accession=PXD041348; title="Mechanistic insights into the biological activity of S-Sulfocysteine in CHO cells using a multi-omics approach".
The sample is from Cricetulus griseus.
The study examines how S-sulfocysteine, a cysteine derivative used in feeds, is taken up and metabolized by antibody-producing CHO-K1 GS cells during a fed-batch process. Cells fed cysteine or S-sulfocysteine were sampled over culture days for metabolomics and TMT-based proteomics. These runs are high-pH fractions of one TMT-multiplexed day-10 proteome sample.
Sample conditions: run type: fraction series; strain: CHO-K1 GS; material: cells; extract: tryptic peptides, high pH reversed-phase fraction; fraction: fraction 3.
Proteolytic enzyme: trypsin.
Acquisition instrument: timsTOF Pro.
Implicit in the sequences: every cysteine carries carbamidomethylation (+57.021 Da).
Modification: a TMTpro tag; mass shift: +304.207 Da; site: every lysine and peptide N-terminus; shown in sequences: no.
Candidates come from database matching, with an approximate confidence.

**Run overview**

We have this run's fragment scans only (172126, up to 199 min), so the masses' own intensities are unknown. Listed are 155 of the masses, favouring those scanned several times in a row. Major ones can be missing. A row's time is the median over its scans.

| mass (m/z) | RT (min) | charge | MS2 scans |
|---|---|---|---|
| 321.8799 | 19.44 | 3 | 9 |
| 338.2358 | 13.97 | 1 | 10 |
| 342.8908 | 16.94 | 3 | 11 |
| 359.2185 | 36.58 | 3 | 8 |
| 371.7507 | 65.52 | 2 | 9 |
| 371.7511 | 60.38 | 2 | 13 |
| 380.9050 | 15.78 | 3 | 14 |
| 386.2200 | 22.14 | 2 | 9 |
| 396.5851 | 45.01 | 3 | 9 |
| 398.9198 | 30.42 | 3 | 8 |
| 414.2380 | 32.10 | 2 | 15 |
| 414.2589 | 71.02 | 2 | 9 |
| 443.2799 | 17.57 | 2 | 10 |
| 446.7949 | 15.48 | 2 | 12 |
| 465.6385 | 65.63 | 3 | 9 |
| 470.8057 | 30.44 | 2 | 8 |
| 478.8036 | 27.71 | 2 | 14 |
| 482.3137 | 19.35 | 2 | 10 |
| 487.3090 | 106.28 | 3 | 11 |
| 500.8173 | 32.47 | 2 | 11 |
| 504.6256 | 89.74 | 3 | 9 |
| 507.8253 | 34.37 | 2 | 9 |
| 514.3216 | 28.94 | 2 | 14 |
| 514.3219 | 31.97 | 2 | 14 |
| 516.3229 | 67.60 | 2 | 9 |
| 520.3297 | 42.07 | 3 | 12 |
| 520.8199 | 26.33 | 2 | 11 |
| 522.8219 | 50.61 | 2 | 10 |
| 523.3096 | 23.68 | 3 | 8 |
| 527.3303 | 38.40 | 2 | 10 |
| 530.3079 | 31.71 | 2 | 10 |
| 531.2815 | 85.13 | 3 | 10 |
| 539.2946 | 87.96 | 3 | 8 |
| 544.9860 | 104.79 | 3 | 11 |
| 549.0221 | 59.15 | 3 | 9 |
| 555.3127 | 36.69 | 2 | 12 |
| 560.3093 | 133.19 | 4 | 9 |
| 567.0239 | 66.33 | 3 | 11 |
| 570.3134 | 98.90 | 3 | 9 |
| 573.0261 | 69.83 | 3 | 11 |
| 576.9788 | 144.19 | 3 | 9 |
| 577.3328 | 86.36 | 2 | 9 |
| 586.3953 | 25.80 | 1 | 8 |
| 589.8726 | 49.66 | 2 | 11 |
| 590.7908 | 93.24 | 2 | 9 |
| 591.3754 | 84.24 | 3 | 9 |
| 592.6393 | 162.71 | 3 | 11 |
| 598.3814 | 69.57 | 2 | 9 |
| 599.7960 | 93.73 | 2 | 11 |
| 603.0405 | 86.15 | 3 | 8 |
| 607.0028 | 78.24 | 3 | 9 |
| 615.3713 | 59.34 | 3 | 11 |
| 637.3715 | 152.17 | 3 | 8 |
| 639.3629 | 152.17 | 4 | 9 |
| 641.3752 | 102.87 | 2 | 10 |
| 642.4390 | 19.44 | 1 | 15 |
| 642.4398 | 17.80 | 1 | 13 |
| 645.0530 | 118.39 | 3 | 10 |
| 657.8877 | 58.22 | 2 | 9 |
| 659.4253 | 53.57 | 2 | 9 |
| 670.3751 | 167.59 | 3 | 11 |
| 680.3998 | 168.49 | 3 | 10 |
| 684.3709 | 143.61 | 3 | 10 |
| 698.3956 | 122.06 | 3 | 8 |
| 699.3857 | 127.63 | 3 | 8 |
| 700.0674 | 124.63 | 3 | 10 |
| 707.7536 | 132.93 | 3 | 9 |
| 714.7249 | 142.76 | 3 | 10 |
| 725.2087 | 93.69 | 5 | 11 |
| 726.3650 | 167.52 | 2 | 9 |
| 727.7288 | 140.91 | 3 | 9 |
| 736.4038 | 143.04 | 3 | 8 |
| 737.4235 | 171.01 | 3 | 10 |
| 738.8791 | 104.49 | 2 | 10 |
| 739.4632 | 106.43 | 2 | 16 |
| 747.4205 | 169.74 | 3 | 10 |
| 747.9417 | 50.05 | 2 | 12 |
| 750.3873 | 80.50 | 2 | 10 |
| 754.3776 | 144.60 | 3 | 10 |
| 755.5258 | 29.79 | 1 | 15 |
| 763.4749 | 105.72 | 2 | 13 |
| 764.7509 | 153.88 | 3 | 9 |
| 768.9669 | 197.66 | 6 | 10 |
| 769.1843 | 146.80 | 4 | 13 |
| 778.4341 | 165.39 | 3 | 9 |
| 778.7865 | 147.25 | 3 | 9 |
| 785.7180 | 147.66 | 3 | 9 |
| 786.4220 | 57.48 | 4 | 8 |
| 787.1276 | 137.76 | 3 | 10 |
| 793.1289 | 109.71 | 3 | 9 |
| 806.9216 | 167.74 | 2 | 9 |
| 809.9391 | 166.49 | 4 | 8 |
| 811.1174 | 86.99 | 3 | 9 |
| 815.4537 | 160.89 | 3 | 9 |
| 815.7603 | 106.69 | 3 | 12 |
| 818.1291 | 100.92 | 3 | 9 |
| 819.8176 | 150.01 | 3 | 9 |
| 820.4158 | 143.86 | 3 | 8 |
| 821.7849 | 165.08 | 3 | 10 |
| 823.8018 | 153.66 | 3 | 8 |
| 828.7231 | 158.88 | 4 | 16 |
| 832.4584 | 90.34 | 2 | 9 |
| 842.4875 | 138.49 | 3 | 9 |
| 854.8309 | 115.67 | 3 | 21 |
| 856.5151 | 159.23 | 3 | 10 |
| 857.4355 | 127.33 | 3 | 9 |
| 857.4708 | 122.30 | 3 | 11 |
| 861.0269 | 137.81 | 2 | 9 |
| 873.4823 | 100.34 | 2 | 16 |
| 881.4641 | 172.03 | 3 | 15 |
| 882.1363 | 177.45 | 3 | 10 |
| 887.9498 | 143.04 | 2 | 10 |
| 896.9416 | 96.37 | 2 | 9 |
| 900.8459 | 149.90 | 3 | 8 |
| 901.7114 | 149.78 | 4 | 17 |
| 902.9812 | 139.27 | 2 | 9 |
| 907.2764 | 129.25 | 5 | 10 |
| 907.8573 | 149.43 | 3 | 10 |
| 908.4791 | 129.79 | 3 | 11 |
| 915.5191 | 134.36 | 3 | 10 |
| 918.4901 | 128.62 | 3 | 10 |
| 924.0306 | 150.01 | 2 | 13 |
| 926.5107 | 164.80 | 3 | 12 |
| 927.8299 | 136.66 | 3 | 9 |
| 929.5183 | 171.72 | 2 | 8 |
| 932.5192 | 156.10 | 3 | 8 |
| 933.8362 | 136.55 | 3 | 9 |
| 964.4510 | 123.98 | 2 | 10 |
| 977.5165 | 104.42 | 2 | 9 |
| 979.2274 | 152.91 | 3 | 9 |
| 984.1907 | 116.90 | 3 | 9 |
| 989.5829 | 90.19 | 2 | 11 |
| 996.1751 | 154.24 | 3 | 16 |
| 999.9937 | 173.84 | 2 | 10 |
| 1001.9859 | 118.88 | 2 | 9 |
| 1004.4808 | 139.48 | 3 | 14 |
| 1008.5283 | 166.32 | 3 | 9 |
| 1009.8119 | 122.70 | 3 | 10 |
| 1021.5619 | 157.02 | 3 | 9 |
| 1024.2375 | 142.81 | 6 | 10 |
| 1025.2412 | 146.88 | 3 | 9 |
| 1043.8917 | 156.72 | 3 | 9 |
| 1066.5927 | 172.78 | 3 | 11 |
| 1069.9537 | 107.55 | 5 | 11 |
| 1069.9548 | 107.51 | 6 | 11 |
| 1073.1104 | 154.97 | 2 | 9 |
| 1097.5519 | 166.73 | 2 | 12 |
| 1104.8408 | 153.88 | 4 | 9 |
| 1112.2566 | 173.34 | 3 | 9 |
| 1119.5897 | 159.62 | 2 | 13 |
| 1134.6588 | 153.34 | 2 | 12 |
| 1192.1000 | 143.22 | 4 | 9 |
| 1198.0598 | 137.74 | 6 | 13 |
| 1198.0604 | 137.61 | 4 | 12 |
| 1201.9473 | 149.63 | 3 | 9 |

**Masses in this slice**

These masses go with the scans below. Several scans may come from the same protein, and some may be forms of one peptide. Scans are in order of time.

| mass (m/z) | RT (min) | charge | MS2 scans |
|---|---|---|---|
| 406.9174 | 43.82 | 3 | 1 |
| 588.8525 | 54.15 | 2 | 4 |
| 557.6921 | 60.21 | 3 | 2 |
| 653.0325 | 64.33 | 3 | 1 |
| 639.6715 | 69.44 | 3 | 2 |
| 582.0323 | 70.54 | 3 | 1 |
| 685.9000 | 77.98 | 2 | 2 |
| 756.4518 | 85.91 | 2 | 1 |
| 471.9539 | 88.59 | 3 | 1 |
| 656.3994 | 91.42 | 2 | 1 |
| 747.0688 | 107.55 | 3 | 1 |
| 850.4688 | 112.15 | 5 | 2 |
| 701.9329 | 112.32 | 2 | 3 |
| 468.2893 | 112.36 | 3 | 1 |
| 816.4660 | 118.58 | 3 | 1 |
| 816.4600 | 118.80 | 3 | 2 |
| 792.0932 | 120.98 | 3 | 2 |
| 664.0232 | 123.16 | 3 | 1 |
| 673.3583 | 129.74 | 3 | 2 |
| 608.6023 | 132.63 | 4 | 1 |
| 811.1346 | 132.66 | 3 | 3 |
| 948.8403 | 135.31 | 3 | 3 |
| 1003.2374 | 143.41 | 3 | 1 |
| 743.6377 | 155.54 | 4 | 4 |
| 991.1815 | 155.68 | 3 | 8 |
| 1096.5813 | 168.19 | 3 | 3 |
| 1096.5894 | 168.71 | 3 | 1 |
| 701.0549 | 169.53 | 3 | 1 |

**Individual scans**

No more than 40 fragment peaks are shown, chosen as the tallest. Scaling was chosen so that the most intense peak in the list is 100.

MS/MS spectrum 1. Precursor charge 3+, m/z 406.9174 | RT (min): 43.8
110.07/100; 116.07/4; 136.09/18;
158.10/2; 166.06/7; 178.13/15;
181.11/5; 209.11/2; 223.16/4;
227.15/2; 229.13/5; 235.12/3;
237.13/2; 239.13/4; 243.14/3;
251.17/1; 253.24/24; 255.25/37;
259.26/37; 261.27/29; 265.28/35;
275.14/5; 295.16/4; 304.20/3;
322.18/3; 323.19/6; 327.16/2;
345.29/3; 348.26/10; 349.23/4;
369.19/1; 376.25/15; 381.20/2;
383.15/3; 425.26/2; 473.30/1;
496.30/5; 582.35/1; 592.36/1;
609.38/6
Candidate: APHLAHLR
Estimated confidence: 99%
From: Acetyl-CoA acetyltransferase, cytosolic (LOC100760000, G3HGP4)
Marked peaks: 110.07 -> imm H, 158.10 -> y1-NH3, 322.18 -> int. HLA, 348.26 -> a1, 376.25 -> b1, 425.26 -> y3, 473.30 -> b2, 496.30 -> y4, 592.36 -> b3-H2O, 609.38 -> y5

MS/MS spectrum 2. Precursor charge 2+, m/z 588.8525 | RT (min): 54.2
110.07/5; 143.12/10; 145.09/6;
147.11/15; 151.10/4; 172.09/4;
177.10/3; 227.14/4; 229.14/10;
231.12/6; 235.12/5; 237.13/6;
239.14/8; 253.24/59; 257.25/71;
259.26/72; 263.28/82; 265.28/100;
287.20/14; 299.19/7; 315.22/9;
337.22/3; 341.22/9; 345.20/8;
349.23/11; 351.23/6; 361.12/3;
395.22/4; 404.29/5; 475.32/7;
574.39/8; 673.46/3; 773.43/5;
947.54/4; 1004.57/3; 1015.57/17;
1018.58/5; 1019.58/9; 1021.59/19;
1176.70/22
Candidate: VAVVSQNR
Estimated confidence: 90%
From: Acetyl-CoA acetyltransferase, cytosolic (LOC100760000, G3HGP4)
Marked peaks: 404.29 -> b1, 475.32 -> b2, 574.39 -> b3, 673.46 -> b4, 773.43 -> y7, 1176.70 -> parent

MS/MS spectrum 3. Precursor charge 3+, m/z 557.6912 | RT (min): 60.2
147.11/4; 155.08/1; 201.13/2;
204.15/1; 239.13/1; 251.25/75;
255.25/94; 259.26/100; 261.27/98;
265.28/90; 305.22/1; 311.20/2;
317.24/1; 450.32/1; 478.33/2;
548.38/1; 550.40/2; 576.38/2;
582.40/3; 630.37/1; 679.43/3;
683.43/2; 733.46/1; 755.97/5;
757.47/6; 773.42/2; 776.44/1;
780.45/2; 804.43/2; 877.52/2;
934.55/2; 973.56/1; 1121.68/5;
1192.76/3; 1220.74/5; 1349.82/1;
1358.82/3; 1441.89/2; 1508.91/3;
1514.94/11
Candidate: KGPTEVK
Estimated confidence: 90%
From: Acetyl-CoA acetyltransferase, cytosolic (LOC100760000, G3HGP4)
Marked peaks: 550.40 -> y2, 679.43 -> y3, 877.52 -> y5, 934.55 -> y6, 1121.68 -> b5, 1192.76 -> a6, 1220.74 -> b6

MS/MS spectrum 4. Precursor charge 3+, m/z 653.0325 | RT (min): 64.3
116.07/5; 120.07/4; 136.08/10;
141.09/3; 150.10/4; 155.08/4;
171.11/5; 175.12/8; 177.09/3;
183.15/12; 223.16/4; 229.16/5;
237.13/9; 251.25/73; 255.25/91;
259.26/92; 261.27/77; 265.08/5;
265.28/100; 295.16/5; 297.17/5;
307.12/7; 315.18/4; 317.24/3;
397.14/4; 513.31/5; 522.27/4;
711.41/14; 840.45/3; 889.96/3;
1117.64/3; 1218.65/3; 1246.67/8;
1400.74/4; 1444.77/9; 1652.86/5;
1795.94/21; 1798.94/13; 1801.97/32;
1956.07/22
Candidate: CGYKEPTPIQR
Estimated confidence: 90%
From: Probable ATP-dependent RNA helicase DDX23 (Ddx23, G3I6K0)
Marked peaks: 136.08 -> imm Y, 175.12 -> y1, 513.31 -> y4, 522.27 -> b2, 711.41 -> y6, 840.45 -> y7, 1117.64 -> b4, 1246.67 -> b5, 1444.77 -> b7

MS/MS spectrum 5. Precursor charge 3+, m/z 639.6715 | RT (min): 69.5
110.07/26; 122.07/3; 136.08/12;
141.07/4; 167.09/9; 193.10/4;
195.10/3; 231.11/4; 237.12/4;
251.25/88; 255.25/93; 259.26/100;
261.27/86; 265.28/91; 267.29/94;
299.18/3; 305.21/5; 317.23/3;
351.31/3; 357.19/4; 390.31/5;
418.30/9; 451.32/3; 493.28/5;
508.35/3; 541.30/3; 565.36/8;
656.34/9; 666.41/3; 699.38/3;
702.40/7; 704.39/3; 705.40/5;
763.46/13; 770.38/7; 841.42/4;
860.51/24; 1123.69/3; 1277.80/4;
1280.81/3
Candidate: MGYNACTLHGGK
Estimated confidence: 90%
From: Probable ATP-dependent RNA helicase DDX23 (Ddx23, G3I6K0)
Marked peaks: 110.07 -> imm H, 136.08 -> imm Y, 305.21 -> intact tag, 451.32 -> y1, 493.28 -> b2, 508.35 -> y2, 565.36 -> y3, 656.34 -> b3, 770.38 -> b4, 841.42 -> b5

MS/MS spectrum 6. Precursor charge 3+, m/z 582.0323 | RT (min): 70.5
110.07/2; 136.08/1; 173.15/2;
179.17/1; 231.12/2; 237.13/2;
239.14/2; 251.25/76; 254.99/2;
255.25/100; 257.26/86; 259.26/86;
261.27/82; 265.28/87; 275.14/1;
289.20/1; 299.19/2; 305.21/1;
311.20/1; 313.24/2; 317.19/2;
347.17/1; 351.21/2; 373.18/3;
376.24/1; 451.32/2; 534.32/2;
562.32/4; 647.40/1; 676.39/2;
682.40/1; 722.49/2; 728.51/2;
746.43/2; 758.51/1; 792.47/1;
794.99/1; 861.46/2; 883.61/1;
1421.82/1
Candidate: AGELADKK
Estimated confidence: 90%
From: Probable ATP-dependent RNA helicase DDX23 (Ddx23, G3I6K0)
Marked peaks: 305.21 -> intact tag, 376.24 -> b1, 451.32 -> y1, 534.32 -> a3, 562.32 -> b3, 647.40 -> y6-H2O^2, 746.43 -> b5, 861.46 -> b6, 883.61 -> y2

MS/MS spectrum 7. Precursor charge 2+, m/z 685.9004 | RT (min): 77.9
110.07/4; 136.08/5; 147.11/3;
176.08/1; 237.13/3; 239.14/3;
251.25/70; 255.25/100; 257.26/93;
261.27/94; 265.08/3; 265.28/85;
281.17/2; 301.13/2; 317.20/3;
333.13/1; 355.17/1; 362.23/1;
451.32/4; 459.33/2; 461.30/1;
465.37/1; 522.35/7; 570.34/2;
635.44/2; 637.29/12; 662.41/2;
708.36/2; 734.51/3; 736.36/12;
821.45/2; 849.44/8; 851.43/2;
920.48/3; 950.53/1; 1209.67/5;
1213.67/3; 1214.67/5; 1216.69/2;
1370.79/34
Candidate: GCDVLAK
Estimated confidence: 90%
From: Probable ATP-dependent RNA helicase DDX23 (Ddx23, G3I6K0)
Marked peaks: 451.32 -> y1, 522.35 -> y2, 635.44 -> y3, 637.29 -> b3, 708.36 -> a4, 734.51 -> y4, 736.36 -> b4, 821.45 -> a5, 849.44 -> b5, 920.48 -> b6, 1370.79 -> parent

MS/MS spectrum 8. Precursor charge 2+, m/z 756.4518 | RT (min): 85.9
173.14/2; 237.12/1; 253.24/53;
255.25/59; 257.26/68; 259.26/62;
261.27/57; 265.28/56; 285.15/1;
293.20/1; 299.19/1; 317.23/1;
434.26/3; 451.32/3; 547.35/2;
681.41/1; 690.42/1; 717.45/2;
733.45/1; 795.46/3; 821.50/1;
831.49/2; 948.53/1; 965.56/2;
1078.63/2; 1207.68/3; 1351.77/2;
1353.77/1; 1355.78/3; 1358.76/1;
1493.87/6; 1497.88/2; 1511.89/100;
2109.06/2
Candidate: ELGLNTEK
Estimated confidence: 90%
From: Acetyl-CoA acetyltransferase, cytosolic (LOC100760000, G3HGP4)
Marked peaks: 434.26 -> b1, 451.32 -> y1, 547.35 -> b2, 681.41 -> y3, 717.45 -> b4, 795.46 -> y4, 831.49 -> b5, 948.53 -> y6-NH3, 965.56 -> y6, 1078.63 -> y7, 1511.89 -> parent

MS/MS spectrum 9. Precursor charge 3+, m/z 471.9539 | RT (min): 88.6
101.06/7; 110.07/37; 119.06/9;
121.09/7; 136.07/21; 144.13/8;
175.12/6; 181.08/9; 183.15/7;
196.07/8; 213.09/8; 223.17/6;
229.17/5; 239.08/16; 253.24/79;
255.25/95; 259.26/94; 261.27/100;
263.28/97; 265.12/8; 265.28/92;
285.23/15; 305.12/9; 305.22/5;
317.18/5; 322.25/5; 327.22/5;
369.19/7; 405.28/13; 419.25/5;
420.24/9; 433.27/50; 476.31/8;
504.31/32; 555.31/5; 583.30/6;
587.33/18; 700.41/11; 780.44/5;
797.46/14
Candidate: QAIPIGLQNR
Estimated confidence: 99%
From: Probable ATP-dependent RNA helicase DDX23 (Ddx23, G3I6K0)
Marked peaks: 175.12 -> y1, 305.22 -> intact tag, 405.28 -> a1, 433.27 -> b1, 476.31 -> a2, 504.31 -> b2, 587.33 -> y5, 700.41 -> y6, 780.44 -> y7-NH3, 797.46 -> y7

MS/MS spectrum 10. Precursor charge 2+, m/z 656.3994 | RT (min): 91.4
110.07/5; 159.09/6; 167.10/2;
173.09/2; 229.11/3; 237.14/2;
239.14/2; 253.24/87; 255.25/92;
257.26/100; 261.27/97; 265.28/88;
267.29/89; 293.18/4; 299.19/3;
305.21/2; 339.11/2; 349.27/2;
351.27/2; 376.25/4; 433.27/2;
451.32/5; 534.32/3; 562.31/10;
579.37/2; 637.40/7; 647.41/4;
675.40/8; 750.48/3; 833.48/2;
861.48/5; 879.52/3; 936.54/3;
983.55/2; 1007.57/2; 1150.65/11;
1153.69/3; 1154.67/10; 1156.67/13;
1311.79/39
Against scan 6, the neutral mass is about 432.29 Da lighter. The peaks in common include scan 6's b1, b3, b6 and y1.
Candidate: AGELADK
Estimated confidence: 55%
From: Probable ATP-dependent RNA helicase DDX23 (Ddx23, G3I6K0), if the peptide is right
Marked peaks: 376.25 -> b1, 433.27 -> b2, 451.32 -> y1, 534.32 -> a3, 562.31 -> b3, 637.40 -> y3, 647.41 -> a4, 675.40 -> b4, 750.48 -> y4, 833.48 -> a6, 861.48 -> b6, 879.52 -> y5, 936.54 -> y6, 1311.79 -> parent

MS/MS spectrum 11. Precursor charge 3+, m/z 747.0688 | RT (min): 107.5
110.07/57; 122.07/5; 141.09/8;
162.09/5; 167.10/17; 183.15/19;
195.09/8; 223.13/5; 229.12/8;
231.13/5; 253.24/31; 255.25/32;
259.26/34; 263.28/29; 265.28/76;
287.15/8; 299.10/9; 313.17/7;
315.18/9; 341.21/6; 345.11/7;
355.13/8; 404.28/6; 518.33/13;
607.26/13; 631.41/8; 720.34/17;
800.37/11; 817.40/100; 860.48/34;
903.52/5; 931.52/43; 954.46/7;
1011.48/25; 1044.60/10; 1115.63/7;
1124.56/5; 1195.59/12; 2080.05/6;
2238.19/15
Candidate: VNIDGGAIALGHPLGASGCR
Estimated confidence: 99%
From: Acetyl-CoA acetyltransferase, cytosolic (LOC100760000, G3HGP4)
Marked peaks: 110.07 -> imm H, 195.09 -> int. GH, 404.28 -> b1, 518.33 -> b2, 607.26 -> y6, 631.41 -> b3, 720.34 -> y7, 800.37 -> y8-NH3, 817.40 -> y8, 860.48 -> b6, 903.52 -> a7, 931.52 -> b7, 954.46 -> y9, 1011.48 -> y10, 1044.60 -> b8, 1115.63 -> b9, 1124.56 -> y11, 1195.59 -> y12

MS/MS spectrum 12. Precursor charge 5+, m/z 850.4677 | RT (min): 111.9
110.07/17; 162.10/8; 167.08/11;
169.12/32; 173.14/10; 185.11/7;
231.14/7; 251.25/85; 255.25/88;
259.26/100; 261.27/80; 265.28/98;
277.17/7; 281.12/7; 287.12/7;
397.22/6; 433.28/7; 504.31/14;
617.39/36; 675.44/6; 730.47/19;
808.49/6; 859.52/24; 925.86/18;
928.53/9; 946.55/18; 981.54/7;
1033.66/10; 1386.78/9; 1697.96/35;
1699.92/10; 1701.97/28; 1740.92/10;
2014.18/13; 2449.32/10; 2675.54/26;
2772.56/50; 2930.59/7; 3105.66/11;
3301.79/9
Candidate: QAILESPVSSCPPELANHPDAQHKPGTILTK
Estimated confidence: 90%
From: Probable ATP-dependent RNA helicase DDX23 (Ddx23, G3I6K0)
Marked peaks: 110.07 -> imm H, 433.28 -> b1, 504.31 -> b2, 617.39 -> b3, 730.47 -> b4, 859.52 -> b5, 928.53 -> b6-H2O, 946.55 -> b6, 981.54 -> int. PDAQHK, 1033.66 -> y7, 1386.78 -> y20^2, 2014.18 -> y13, 2675.54 -> y19, 2772.56 -> y20

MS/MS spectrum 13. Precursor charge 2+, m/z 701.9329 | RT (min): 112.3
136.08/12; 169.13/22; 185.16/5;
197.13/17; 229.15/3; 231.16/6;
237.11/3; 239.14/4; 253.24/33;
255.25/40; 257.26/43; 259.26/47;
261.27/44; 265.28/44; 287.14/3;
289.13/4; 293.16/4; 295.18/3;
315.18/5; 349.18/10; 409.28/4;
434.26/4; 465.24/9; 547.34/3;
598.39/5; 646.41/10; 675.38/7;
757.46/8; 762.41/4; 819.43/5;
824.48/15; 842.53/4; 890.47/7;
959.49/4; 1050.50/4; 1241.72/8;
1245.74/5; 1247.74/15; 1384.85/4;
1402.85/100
Candidate: EIVPVLVSSR
Estimated confidence: 90%
From: Acetyl-CoA acetyltransferase, cytosolic (LOC100760000, G3HGP4)
Marked peaks: 349.18 -> y3, 434.26 -> b1, 547.34 -> b2, 646.41 -> b3, 757.46 -> y7, 842.53 -> b5, 1402.85 -> parent

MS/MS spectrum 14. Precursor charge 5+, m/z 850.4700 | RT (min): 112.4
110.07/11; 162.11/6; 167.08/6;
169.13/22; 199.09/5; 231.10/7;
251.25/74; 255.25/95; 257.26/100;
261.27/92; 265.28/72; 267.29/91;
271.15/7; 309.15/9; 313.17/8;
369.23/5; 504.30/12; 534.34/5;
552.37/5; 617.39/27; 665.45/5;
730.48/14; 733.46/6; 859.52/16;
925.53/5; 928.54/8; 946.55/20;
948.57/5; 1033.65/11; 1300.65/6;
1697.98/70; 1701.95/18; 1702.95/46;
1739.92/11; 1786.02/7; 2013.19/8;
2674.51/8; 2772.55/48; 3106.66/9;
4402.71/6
The same precursor as scan 12 and at about the same time. Recurring here: that scan's b2, b3, b4, b5, b6, y7 and y20.
Candidate: QAILESPVSSCPPELANHPDAQHKPGTILTK
Estimated confidence: 90%
From: Probable ATP-dependent RNA helicase DDX23 (Ddx23, G3I6K0)
Marked peaks: 110.07 -> imm H, 504.30 -> b2, 552.37 -> y2, 617.39 -> b3, 665.45 -> y3, 730.48 -> b4, 859.52 -> b5, 928.54 -> b6-H2O, 946.55 -> b6, 1033.65 -> y7, 2772.55 -> y20, 3106.66 -> y23

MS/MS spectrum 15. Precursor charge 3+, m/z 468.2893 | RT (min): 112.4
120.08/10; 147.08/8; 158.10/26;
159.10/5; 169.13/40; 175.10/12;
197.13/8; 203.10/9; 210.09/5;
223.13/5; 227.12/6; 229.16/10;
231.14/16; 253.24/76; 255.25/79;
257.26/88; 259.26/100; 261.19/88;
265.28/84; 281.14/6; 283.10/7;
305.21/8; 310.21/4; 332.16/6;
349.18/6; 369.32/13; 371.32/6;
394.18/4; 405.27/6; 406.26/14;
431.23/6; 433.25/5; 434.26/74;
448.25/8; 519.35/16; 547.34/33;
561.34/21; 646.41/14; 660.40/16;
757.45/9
Same neutral mass as scan 13, at another charge and at about the same time. The peaks in common include that scan's b1, b2, b3, y3 and y7.
Candidate: EIVPVLVSSR
Estimated confidence: 99%
From: Acetyl-CoA acetyltransferase, cytosolic (LOC100760000, G3HGP4)
Marked peaks: 158.10 -> y1-NH3, 305.21 -> intact tag, 310.21 -> int. IVP, 332.16 -> y3-NH3, 349.18 -> y3, 406.26 -> a1, 431.23 -> y4-NH3, 434.26 -> b1, 448.25 -> y4, 519.35 -> a2, 547.34 -> b2, 561.34 -> y5, 646.41 -> b3, 660.40 -> y6, 757.45 -> y7

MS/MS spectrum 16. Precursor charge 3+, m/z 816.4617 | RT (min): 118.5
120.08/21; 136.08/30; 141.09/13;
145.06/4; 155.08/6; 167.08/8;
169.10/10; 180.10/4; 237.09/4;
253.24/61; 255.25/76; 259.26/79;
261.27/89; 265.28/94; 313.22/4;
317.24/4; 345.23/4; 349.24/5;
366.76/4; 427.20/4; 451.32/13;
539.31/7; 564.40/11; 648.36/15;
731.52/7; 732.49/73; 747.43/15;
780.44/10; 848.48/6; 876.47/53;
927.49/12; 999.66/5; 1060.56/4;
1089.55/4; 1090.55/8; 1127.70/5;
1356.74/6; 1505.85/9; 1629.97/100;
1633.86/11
Candidate: SQAGVEPSIM[Oxidation]GAGPIPAIK
Estimated confidence: 98%
From: Acetyl-CoA acetyltransferase, cytosolic (LOC100760000, G3HGP4)
Marked peaks: 451.32 -> y1, 564.40 -> y2, 648.36 -> b4, 732.49 -> y4, 747.43 -> b5, 848.48 -> a6, 876.47 -> b6, 999.66 -> y7, 1060.56 -> b8, 1127.70 -> y9

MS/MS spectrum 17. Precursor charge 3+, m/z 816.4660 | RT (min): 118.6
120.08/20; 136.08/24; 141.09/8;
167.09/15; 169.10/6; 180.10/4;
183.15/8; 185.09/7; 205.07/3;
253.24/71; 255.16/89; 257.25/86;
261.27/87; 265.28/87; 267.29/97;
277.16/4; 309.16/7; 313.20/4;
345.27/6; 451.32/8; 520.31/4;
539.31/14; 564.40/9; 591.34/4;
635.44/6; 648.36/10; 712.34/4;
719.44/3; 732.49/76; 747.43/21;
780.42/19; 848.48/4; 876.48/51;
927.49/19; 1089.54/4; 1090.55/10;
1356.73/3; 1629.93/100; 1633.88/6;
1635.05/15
Same precursor as scan 16 and at about the same time. Recurring here: scan 16's b4, b5, b6, y1, y2 and y4.
Candidate: SQAGVEPSIM[Oxidation]GAGPIPAIK
Estimated confidence: 90%
From: Acetyl-CoA acetyltransferase, cytosolic (LOC100760000, G3HGP4)
Marked peaks: 451.32 -> y1, 520.31 -> b2, 564.40 -> y2, 591.34 -> b3, 635.44 -> y3, 648.36 -> b4, 719.44 -> a5, 732.49 -> y4, 747.43 -> b5, 848.48 -> a6, 876.48 -> b6

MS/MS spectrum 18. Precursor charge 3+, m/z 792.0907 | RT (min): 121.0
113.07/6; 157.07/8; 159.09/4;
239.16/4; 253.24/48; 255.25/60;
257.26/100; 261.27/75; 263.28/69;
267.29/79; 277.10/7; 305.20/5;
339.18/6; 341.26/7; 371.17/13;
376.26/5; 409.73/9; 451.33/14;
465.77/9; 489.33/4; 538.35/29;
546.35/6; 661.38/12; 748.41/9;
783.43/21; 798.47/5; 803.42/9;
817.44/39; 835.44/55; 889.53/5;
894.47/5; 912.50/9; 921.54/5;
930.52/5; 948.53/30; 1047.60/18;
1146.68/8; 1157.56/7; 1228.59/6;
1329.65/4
Candidate: AIGDSSIVVAGGMENMSK
Estimated confidence: 99%
From: Acetyl-CoA acetyltransferase, cytosolic (LOC100760000, G3HGP4)
Marked peaks: 451.33 -> y1, 489.33 -> b2, 538.35 -> y2, 546.35 -> b3, 661.38 -> b4, 748.41 -> b5, 783.43 -> y4, 817.44 -> b6-H2O, 835.44 -> b6, 894.47 -> y5-H2O, 930.52 -> b7-H2O, 948.53 -> b7, 1047.60 -> b8, 1146.68 -> b9, 1157.56 -> y8, 1228.59 -> y9

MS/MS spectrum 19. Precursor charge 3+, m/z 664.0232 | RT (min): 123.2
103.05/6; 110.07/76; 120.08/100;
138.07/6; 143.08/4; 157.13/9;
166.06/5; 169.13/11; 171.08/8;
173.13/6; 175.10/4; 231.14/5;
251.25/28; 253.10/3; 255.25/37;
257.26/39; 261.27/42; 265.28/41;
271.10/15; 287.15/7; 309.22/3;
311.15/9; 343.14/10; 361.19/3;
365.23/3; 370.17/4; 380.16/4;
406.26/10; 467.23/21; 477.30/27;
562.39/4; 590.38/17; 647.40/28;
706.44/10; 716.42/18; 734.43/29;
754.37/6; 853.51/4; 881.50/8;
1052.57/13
Candidate: TAIGSFNGALSTVPVHD
Estimated confidence: 99%
From: Acetyl-CoA acetyltransferase, cytosolic (LOC100760000, G3HGP4)
Marked peaks: 110.07 -> imm H, 120.08 -> imm F, 271.10 -> y2, 370.17 -> y3, 406.26 -> b1, 467.23 -> y4, 477.30 -> b2, 562.39 -> a3, 590.38 -> b3, 647.40 -> b4, 706.44 -> a5, 716.42 -> b5-H2O, 734.43 -> b5, 754.37 -> y7, 853.51 -> a6, 881.50 -> b6, 1052.57 -> b8

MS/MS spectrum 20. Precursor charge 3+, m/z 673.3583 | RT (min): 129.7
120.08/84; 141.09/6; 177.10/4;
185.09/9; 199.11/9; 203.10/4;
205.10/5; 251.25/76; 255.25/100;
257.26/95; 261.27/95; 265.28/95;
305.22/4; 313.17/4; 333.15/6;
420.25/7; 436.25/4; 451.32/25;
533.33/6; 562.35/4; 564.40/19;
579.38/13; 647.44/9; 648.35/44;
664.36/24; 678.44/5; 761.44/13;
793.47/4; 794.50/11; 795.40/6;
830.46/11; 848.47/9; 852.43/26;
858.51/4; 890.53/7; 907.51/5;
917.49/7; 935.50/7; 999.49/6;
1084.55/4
Candidate: MIDMGFEPDVQK
Estimated confidence: 99%
From: Probable ATP-dependent RNA helicase DDX23 (Ddx23, G3I6K0)
Marked peaks: 120.08 -> imm F, 436.25 -> b1, 451.32 -> y1, 562.35 -> y2-NH3, 579.38 -> y2, 664.36 -> b3, 678.44 -> y3, 793.47 -> y4, 795.40 -> b4, 852.43 -> b5, 890.53 -> y5, 999.49 -> b6

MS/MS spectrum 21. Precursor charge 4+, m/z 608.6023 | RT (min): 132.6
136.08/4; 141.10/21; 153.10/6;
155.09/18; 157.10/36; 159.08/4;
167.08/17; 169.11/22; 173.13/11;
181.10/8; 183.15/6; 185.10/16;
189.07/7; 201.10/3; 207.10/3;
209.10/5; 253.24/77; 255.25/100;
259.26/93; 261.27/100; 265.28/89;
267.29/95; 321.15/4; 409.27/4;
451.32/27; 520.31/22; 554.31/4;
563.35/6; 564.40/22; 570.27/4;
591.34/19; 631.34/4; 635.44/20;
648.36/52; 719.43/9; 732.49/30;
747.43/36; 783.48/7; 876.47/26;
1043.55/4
Compared with scan 16, this peptide measures about 15.98 Da lighter. Recurring here: scan 16's b4, b5, b6, y1, y2 and y4.
Candidate: SQAGVEPSIMGAGPIPAIK
Estimated confidence: 99%
From: Acetyl-CoA acetyltransferase, cytosolic (LOC100760000, G3HGP4)
Marked peaks: 451.32 -> y1, 520.31 -> b2, 563.35 -> a3, 564.40 -> y2, 591.34 -> b3, 631.34 -> b4-NH3, 635.44 -> y3, 648.36 -> b4, 719.43 -> a5, 732.49 -> y4, 747.43 -> b5, 876.47 -> b6

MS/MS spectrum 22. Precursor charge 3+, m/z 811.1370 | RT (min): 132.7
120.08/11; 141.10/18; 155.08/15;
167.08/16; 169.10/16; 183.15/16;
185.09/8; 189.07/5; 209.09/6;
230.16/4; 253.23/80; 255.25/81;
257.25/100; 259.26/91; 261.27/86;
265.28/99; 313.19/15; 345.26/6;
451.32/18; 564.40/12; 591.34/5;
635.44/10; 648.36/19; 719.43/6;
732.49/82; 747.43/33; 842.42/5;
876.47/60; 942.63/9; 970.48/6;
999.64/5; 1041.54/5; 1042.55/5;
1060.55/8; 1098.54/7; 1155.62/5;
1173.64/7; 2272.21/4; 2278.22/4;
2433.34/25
The same neutral mass as scan 21, in a different charge state and at about the same time. The peaks in common include that scan's b3, b4, b5, b6, y1, y2, y3 and y4.
Candidate: SQAGVEPSIMGAGPIPAIK
Estimated confidence: 99%
From: Acetyl-CoA acetyltransferase, cytosolic (LOC100760000, G3HGP4)
Marked peaks: 451.32 -> y1, 564.40 -> y2, 591.34 -> b3, 635.44 -> y3, 648.36 -> b4, 719.43 -> a5, 732.49 -> y4, 747.43 -> b5, 876.47 -> b6, 942.63 -> y6, 999.64 -> y7, 1042.55 -> b8-H2O, 1060.55 -> b8, 1155.62 -> b9-H2O, 1173.64 -> b9

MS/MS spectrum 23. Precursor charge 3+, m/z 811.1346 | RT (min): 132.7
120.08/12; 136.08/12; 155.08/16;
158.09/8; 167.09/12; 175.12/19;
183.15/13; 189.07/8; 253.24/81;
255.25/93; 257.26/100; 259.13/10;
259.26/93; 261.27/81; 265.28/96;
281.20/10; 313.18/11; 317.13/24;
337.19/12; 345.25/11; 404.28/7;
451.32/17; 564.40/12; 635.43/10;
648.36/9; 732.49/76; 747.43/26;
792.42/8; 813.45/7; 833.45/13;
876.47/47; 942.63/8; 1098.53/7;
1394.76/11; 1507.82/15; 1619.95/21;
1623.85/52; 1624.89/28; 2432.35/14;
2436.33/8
Same neutral mass as scan 21, at another charge and at about the same time. Recurring here: that scan's b4, b5, b6, y1, y2, y3 and y4.
Candidate: SQAGVEPSIMGAGPIPAIK
Estimated confidence: 90%
From: Acetyl-CoA acetyltransferase, cytosolic (LOC100760000, G3HGP4)
Marked peaks: 451.32 -> y1, 564.40 -> y2, 635.43 -> y3, 648.36 -> b4, 732.49 -> y4, 747.43 -> b5, 876.47 -> b6, 942.63 -> y6

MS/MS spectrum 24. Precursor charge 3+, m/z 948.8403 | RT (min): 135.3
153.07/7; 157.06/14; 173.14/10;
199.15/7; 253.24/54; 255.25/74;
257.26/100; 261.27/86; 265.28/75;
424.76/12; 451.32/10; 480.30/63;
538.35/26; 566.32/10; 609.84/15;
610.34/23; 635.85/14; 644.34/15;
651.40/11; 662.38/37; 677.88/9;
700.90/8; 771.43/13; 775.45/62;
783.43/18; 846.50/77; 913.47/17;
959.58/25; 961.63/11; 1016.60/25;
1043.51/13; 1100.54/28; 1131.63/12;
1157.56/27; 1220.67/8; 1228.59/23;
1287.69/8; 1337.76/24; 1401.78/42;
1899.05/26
Compared with scan 18, the neutral mass is about 470.25 Da heavier. Shared peaks include scan 18's y1, y2, y4, y8 and y9. Moved by the same mass: scan 18's b2 to 959.58 (b7 here), b3 to 1016.60 (b8 here), b4 to 1131.63 (b9 here).
Candidate: AAQSIAIGDSSIVVAGGMENMSK
Estimated confidence: 99%
From: Acetyl-CoA acetyltransferase, cytosolic (LOC100760000, G3HGP4)
Marked peaks: 451.32 -> y1, 538.35 -> y2, 662.38 -> b4, 775.45 -> b5, 783.43 -> y4, 846.50 -> b6, 959.58 -> b7, 1016.60 -> b8, 1043.51 -> y6, 1100.54 -> y7, 1131.63 -> b9, 1157.56 -> y8, 1228.59 -> y9, 1287.69 -> b11-H2O

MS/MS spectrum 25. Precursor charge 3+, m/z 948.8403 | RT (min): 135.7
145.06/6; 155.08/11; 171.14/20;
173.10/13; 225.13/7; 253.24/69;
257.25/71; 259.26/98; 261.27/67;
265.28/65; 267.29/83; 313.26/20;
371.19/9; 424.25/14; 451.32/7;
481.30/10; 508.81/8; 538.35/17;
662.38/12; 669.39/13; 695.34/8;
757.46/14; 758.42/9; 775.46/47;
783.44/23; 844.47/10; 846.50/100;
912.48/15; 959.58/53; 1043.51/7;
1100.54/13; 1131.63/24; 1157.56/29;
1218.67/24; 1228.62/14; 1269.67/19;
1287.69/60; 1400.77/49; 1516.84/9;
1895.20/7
The same precursor as scan 24 and at about the same time. The peaks in common include scan 24's b9, y1, y2, y4, y6, y7, y8 and y9.
Candidate: AAQSIAIGDSSIVVAGGMENMSK
Estimated confidence: 99%
From: Acetyl-CoA acetyltransferase, cytosolic (LOC100760000, G3HGP4)
Marked peaks: 451.32 -> y1, 538.35 -> y2, 662.38 -> b4, 669.39 -> y3, 757.46 -> b5-H2O, 758.42 -> b5-NH3, 775.46 -> b5, 783.44 -> y4, 846.50 -> b6, 912.48 -> y5, 959.58 -> b7, 1043.51 -> y6, 1100.54 -> y7, 1131.63 -> b9, 1157.56 -> y8, 1218.67 -> b10, 1228.62 -> y9, 1287.69 -> b11-H2O, 1400.77 -> b12-H2O

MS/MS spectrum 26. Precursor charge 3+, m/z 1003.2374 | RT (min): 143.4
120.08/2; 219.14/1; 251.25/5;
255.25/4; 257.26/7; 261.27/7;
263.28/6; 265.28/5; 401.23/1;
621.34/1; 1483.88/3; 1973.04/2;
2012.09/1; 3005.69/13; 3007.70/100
Candidate: TAIGSFN[Deamidated]GALSTVPVHDLGTTVIK
Estimated confidence: 45%
From: Acetyl-CoA acetyltransferase, cytosolic (LOC100760000, G3HGP4), if the peptide is right
Marked peaks: 120.08 -> imm F, 1483.88 -> y11, 1973.04 -> b17, 3007.70 -> parent

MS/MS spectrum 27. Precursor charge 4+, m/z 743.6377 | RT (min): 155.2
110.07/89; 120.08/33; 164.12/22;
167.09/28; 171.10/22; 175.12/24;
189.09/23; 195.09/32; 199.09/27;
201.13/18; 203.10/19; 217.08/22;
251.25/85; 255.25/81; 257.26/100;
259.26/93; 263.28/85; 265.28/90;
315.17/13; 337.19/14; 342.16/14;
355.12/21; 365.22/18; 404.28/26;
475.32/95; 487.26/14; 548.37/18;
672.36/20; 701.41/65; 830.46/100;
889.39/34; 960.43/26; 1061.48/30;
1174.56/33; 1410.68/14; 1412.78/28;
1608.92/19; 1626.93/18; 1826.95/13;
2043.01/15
Candidate: VAPEEVSEVIFGHVLTAGCGQNPTR
Estimated confidence: 99%
From: Acetyl-CoA acetyltransferase, cytosolic (LOC100760000, G3HGP4)
Marked peaks: 110.07 -> imm H, 120.08 -> imm F, 175.12 -> y1, 404.28 -> b1, 475.32 -> b2, 487.26 -> y4, 701.41 -> b4, 830.46 -> b5, 889.39 -> y8, 960.43 -> y9, 1061.48 -> y10, 1174.56 -> y11, 1410.68 -> y13, 1826.95 -> y17, 2043.01 -> y19

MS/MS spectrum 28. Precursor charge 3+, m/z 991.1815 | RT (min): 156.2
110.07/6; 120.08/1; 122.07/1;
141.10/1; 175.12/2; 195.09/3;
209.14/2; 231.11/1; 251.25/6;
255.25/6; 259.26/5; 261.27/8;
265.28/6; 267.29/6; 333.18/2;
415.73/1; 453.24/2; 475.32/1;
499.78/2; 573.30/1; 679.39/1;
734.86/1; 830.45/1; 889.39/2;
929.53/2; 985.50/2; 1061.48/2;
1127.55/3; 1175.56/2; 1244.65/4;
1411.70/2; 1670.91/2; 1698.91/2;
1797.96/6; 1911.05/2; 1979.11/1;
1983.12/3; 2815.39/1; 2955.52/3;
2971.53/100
Same neutral mass as scan 27, at another charge. The peaks in common include scan 27's b2, b5, y1, y8 and y10.
Candidate: VAPEEVSEVIFGHVLTAGCGQNPTR
Estimated confidence: 90%
From: Acetyl-CoA acetyltransferase, cytosolic (LOC100760000, G3HGP4)
Marked peaks: 110.07 -> imm H, 120.08 -> imm F, 175.12 -> y1, 475.32 -> b2, 830.45 -> b5, 889.39 -> y8, 929.53 -> b6, 985.50 -> parent-NH3^3, 1061.48 -> y10, 1127.55 -> y21-NH3^2, 1670.91 -> a13, 1698.91 -> b13, 1797.96 -> b14, 1911.05 -> b15, 2971.53 -> parent

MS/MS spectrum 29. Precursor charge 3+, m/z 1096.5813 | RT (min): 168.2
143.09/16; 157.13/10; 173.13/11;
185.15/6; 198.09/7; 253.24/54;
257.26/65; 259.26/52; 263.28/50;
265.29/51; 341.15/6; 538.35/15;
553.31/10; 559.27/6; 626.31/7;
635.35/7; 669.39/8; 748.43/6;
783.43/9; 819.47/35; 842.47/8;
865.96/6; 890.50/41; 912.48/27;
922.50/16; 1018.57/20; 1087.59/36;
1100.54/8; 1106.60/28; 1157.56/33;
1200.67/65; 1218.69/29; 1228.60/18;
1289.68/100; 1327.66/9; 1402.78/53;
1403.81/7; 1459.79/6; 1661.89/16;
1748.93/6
Relative to scan 24, the neutral mass is about 443.22 Da heavier. Recurring here: scan 24's y2, y4, y7, y8 and y9. Shifted by that mass: that scan's b5 to 1218.69 (b9 here), b7 to 1402.78 (b11 here).
Candidate: AVCLAAQSIAIGDSSIVVAGGMENMSK
Estimated confidence: 99%
From: Acetyl-CoA acetyltransferase, cytosolic (LOC100760000, G3HGP4)
Marked peaks: 538.35 -> y2, 635.35 -> b3, 669.39 -> y3, 748.43 -> b4, 783.43 -> y4, 819.47 -> b5, 890.50 -> b6, 912.48 -> y5, 1018.57 -> b7, 1087.59 -> b8-H2O, 1100.54 -> y7, 1157.56 -> y8, 1200.67 -> b9-H2O, 1218.69 -> b9, 1228.60 -> y9, 1327.66 -> y10, 1402.78 -> b11, 1661.89 -> b14, 1748.93 -> b15

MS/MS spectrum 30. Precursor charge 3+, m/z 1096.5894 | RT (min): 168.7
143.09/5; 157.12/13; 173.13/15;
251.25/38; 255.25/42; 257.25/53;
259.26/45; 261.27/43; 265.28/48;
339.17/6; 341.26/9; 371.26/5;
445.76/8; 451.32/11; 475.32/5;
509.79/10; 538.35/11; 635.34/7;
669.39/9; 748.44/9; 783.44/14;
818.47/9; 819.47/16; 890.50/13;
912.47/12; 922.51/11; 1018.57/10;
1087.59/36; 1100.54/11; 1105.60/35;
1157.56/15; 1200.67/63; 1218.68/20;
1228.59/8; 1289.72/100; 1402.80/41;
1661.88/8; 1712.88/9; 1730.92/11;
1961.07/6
Same precursor as scan 29 and at about the same time. Recurring here: that scan's b14, y2, y3, y4, y5, y7, y8 and y9.
Candidate: AVCLAAQSIAIGDSSIVVAGGMENMSK
Estimated confidence: 90%
From: Acetyl-CoA acetyltransferase, cytosolic (LOC100760000, G3HGP4)
Marked peaks: 451.32 -> y1, 475.32 -> b2, 538.35 -> y2, 635.34 -> b3, 669.39 -> y3, 748.44 -> b4, 783.44 -> y4, 819.47 -> b5, 890.50 -> b6, 912.47 -> y5, 1018.57 -> b7, 1087.59 -> b8-H2O, 1100.54 -> y7, 1105.60 -> b8, 1157.56 -> y8, 1200.67 -> b9-H2O, 1218.68 -> b9, 1228.59 -> y9, 1289.72 -> b10, 1402.80 -> b11, 1661.88 -> b14, 1730.92 -> b15-H2O, 1961.07 -> b17

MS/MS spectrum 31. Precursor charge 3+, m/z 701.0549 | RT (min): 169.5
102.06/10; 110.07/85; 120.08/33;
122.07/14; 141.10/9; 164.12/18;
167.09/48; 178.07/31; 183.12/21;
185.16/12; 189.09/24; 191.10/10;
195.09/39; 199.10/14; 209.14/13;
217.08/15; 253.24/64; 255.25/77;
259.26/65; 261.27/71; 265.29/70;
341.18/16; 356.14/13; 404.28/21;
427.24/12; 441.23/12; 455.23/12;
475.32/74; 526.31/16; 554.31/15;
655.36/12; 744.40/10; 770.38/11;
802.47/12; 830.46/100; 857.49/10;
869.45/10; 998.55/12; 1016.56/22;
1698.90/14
Compared with scan 27, this peptide measures about 870.38 Da lighter. Shared peaks include scan 27's b1, b2 and b5.
Candidate: VAPEEVSEVIFGHVLTA
Estimated confidence: 90%
From: Acetyl-CoA acetyltransferase, cytosolic (LOC100760000, G3HGP4)
Marked peaks: 110.07 -> imm H, 120.08 -> imm F, 356.14 -> int. PEE, 404.28 -> b1, 441.23 -> int. FGHV, 475.32 -> b2, 744.40 -> y7, 802.47 -> a5, 830.46 -> b5, 857.49 -> y8, 998.55 -> b7-H2O, 1016.56 -> b7, 1698.90 -> b13

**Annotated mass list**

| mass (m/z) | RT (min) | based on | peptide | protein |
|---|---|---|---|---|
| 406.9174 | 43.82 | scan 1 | APHLAHLR | Acetyl-CoA acetyltransferase, cytosolic (G3HGP4) |
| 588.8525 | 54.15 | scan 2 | VAVVSQNR | Acetyl-CoA acetyltransferase, cytosolic (G3HGP4) |
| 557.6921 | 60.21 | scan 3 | KGPTEVK | Acetyl-CoA acetyltransferase, cytosolic (G3HGP4) |
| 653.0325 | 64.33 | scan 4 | CGYKEPTPIQR | Ddx23 |
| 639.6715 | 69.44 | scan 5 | MGYNACTLHGGK | Ddx23 |
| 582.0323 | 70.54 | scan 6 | AGELADKK | Ddx23 |
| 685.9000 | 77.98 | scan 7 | GCDVLAK | Ddx23 |
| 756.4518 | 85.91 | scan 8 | ELGLNTEK | Acetyl-CoA acetyltransferase, cytosolic (G3HGP4) |
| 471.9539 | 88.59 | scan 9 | QAIPIGLQNR | Ddx23 |
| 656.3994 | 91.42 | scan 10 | AGELADK (uncertain) | Ddx23, if the peptide is right |
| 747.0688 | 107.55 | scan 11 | VNIDGGAIALGHPLGASGCR | Acetyl-CoA acetyltransferase, cytosolic (G3HGP4) |
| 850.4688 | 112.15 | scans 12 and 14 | QAILESPVSSCPPELANHPDAQHKPGTILTK | Ddx23 |
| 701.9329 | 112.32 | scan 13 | EIVPVLVSSR | Acetyl-CoA acetyltransferase, cytosolic (G3HGP4) |
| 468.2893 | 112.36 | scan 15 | EIVPVLVSSR | Acetyl-CoA acetyltransferase, cytosolic (G3HGP4) |
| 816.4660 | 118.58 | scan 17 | SQAGVEPSIM[Oxidation]GAGPIPAIK | Acetyl-CoA acetyltransferase, cytosolic (G3HGP4) |
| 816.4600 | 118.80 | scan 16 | SQAGVEPSIM[Oxidation]GAGPIPAIK | Acetyl-CoA acetyltransferase, cytosolic (G3HGP4) |
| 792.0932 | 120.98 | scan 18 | AIGDSSIVVAGGMENMSK | Acetyl-CoA acetyltransferase, cytosolic (G3HGP4) |
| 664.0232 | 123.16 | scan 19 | TAIGSFNGALSTVPVHD | Acetyl-CoA acetyltransferase, cytosolic (G3HGP4) |
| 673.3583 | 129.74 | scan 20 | MIDMGFEPDVQK | Ddx23 |
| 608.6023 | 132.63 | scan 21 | SQAGVEPSIMGAGPIPAIK | Acetyl-CoA acetyltransferase, cytosolic (G3HGP4) |
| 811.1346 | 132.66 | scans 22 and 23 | SQAGVEPSIMGAGPIPAIK | Acetyl-CoA acetyltransferase, cytosolic (G3HGP4) |
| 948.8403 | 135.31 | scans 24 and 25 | AAQSIAIGDSSIVVAGGMENMSK | Acetyl-CoA acetyltransferase, cytosolic (G3HGP4) |
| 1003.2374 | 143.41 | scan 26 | TAIGSFN[Deamidated]GALSTVPVHDLGTTVIK (only a guess) | Acetyl-CoA acetyltransferase, cytosolic (G3HGP4), if the peptide is right |
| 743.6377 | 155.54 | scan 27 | VAPEEVSEVIFGHVLTAGCGQNPTR | Acetyl-CoA acetyltransferase, cytosolic (G3HGP4) |
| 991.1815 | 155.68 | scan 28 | VAPEEVSEVIFGHVLTAGCGQNPTR | Acetyl-CoA acetyltransferase, cytosolic (G3HGP4) |
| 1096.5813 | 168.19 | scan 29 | AVCLAAQSIAIGDSSIVVAGGMENMSK | Acetyl-CoA acetyltransferase, cytosolic (G3HGP4) |
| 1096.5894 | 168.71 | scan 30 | AVCLAAQSIAIGDSSIVVAGGMENMSK | Acetyl-CoA acetyltransferase, cytosolic (G3HGP4) |
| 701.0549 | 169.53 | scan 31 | VAPEEVSEVIFGHVLTA | Acetyl-CoA acetyltransferase, cytosolic (G3HGP4) |

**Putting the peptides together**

- Scans 1, 2, 3, 8, 11, 13, 15, 16, 17, 18, 19, 21, 22, 23, 24, 25, 27, 28, 29, 30 and 31: 13 peptides of Acetyl-CoA acetyltransferase, cytosolic (LOC100760000, G3HGP4). These scans cover residues 16-32, 47-71, 98-132, 181-188, 201-217, 284-302 and 334-361 of its 397 residues. Scan 26 may belong here too.
- Scans 4, 5, 6, 7, 9, 12, 14 and 20: 7 peptides of Probable ATP-dependent RNA helicase DDX23 (Ddx23, G3I6K0). These scans cover residues 2-9, 408-428, 553-564, 675-681, 686-697 and 780-810 of its 819 residues. Scan 10 may belong here too.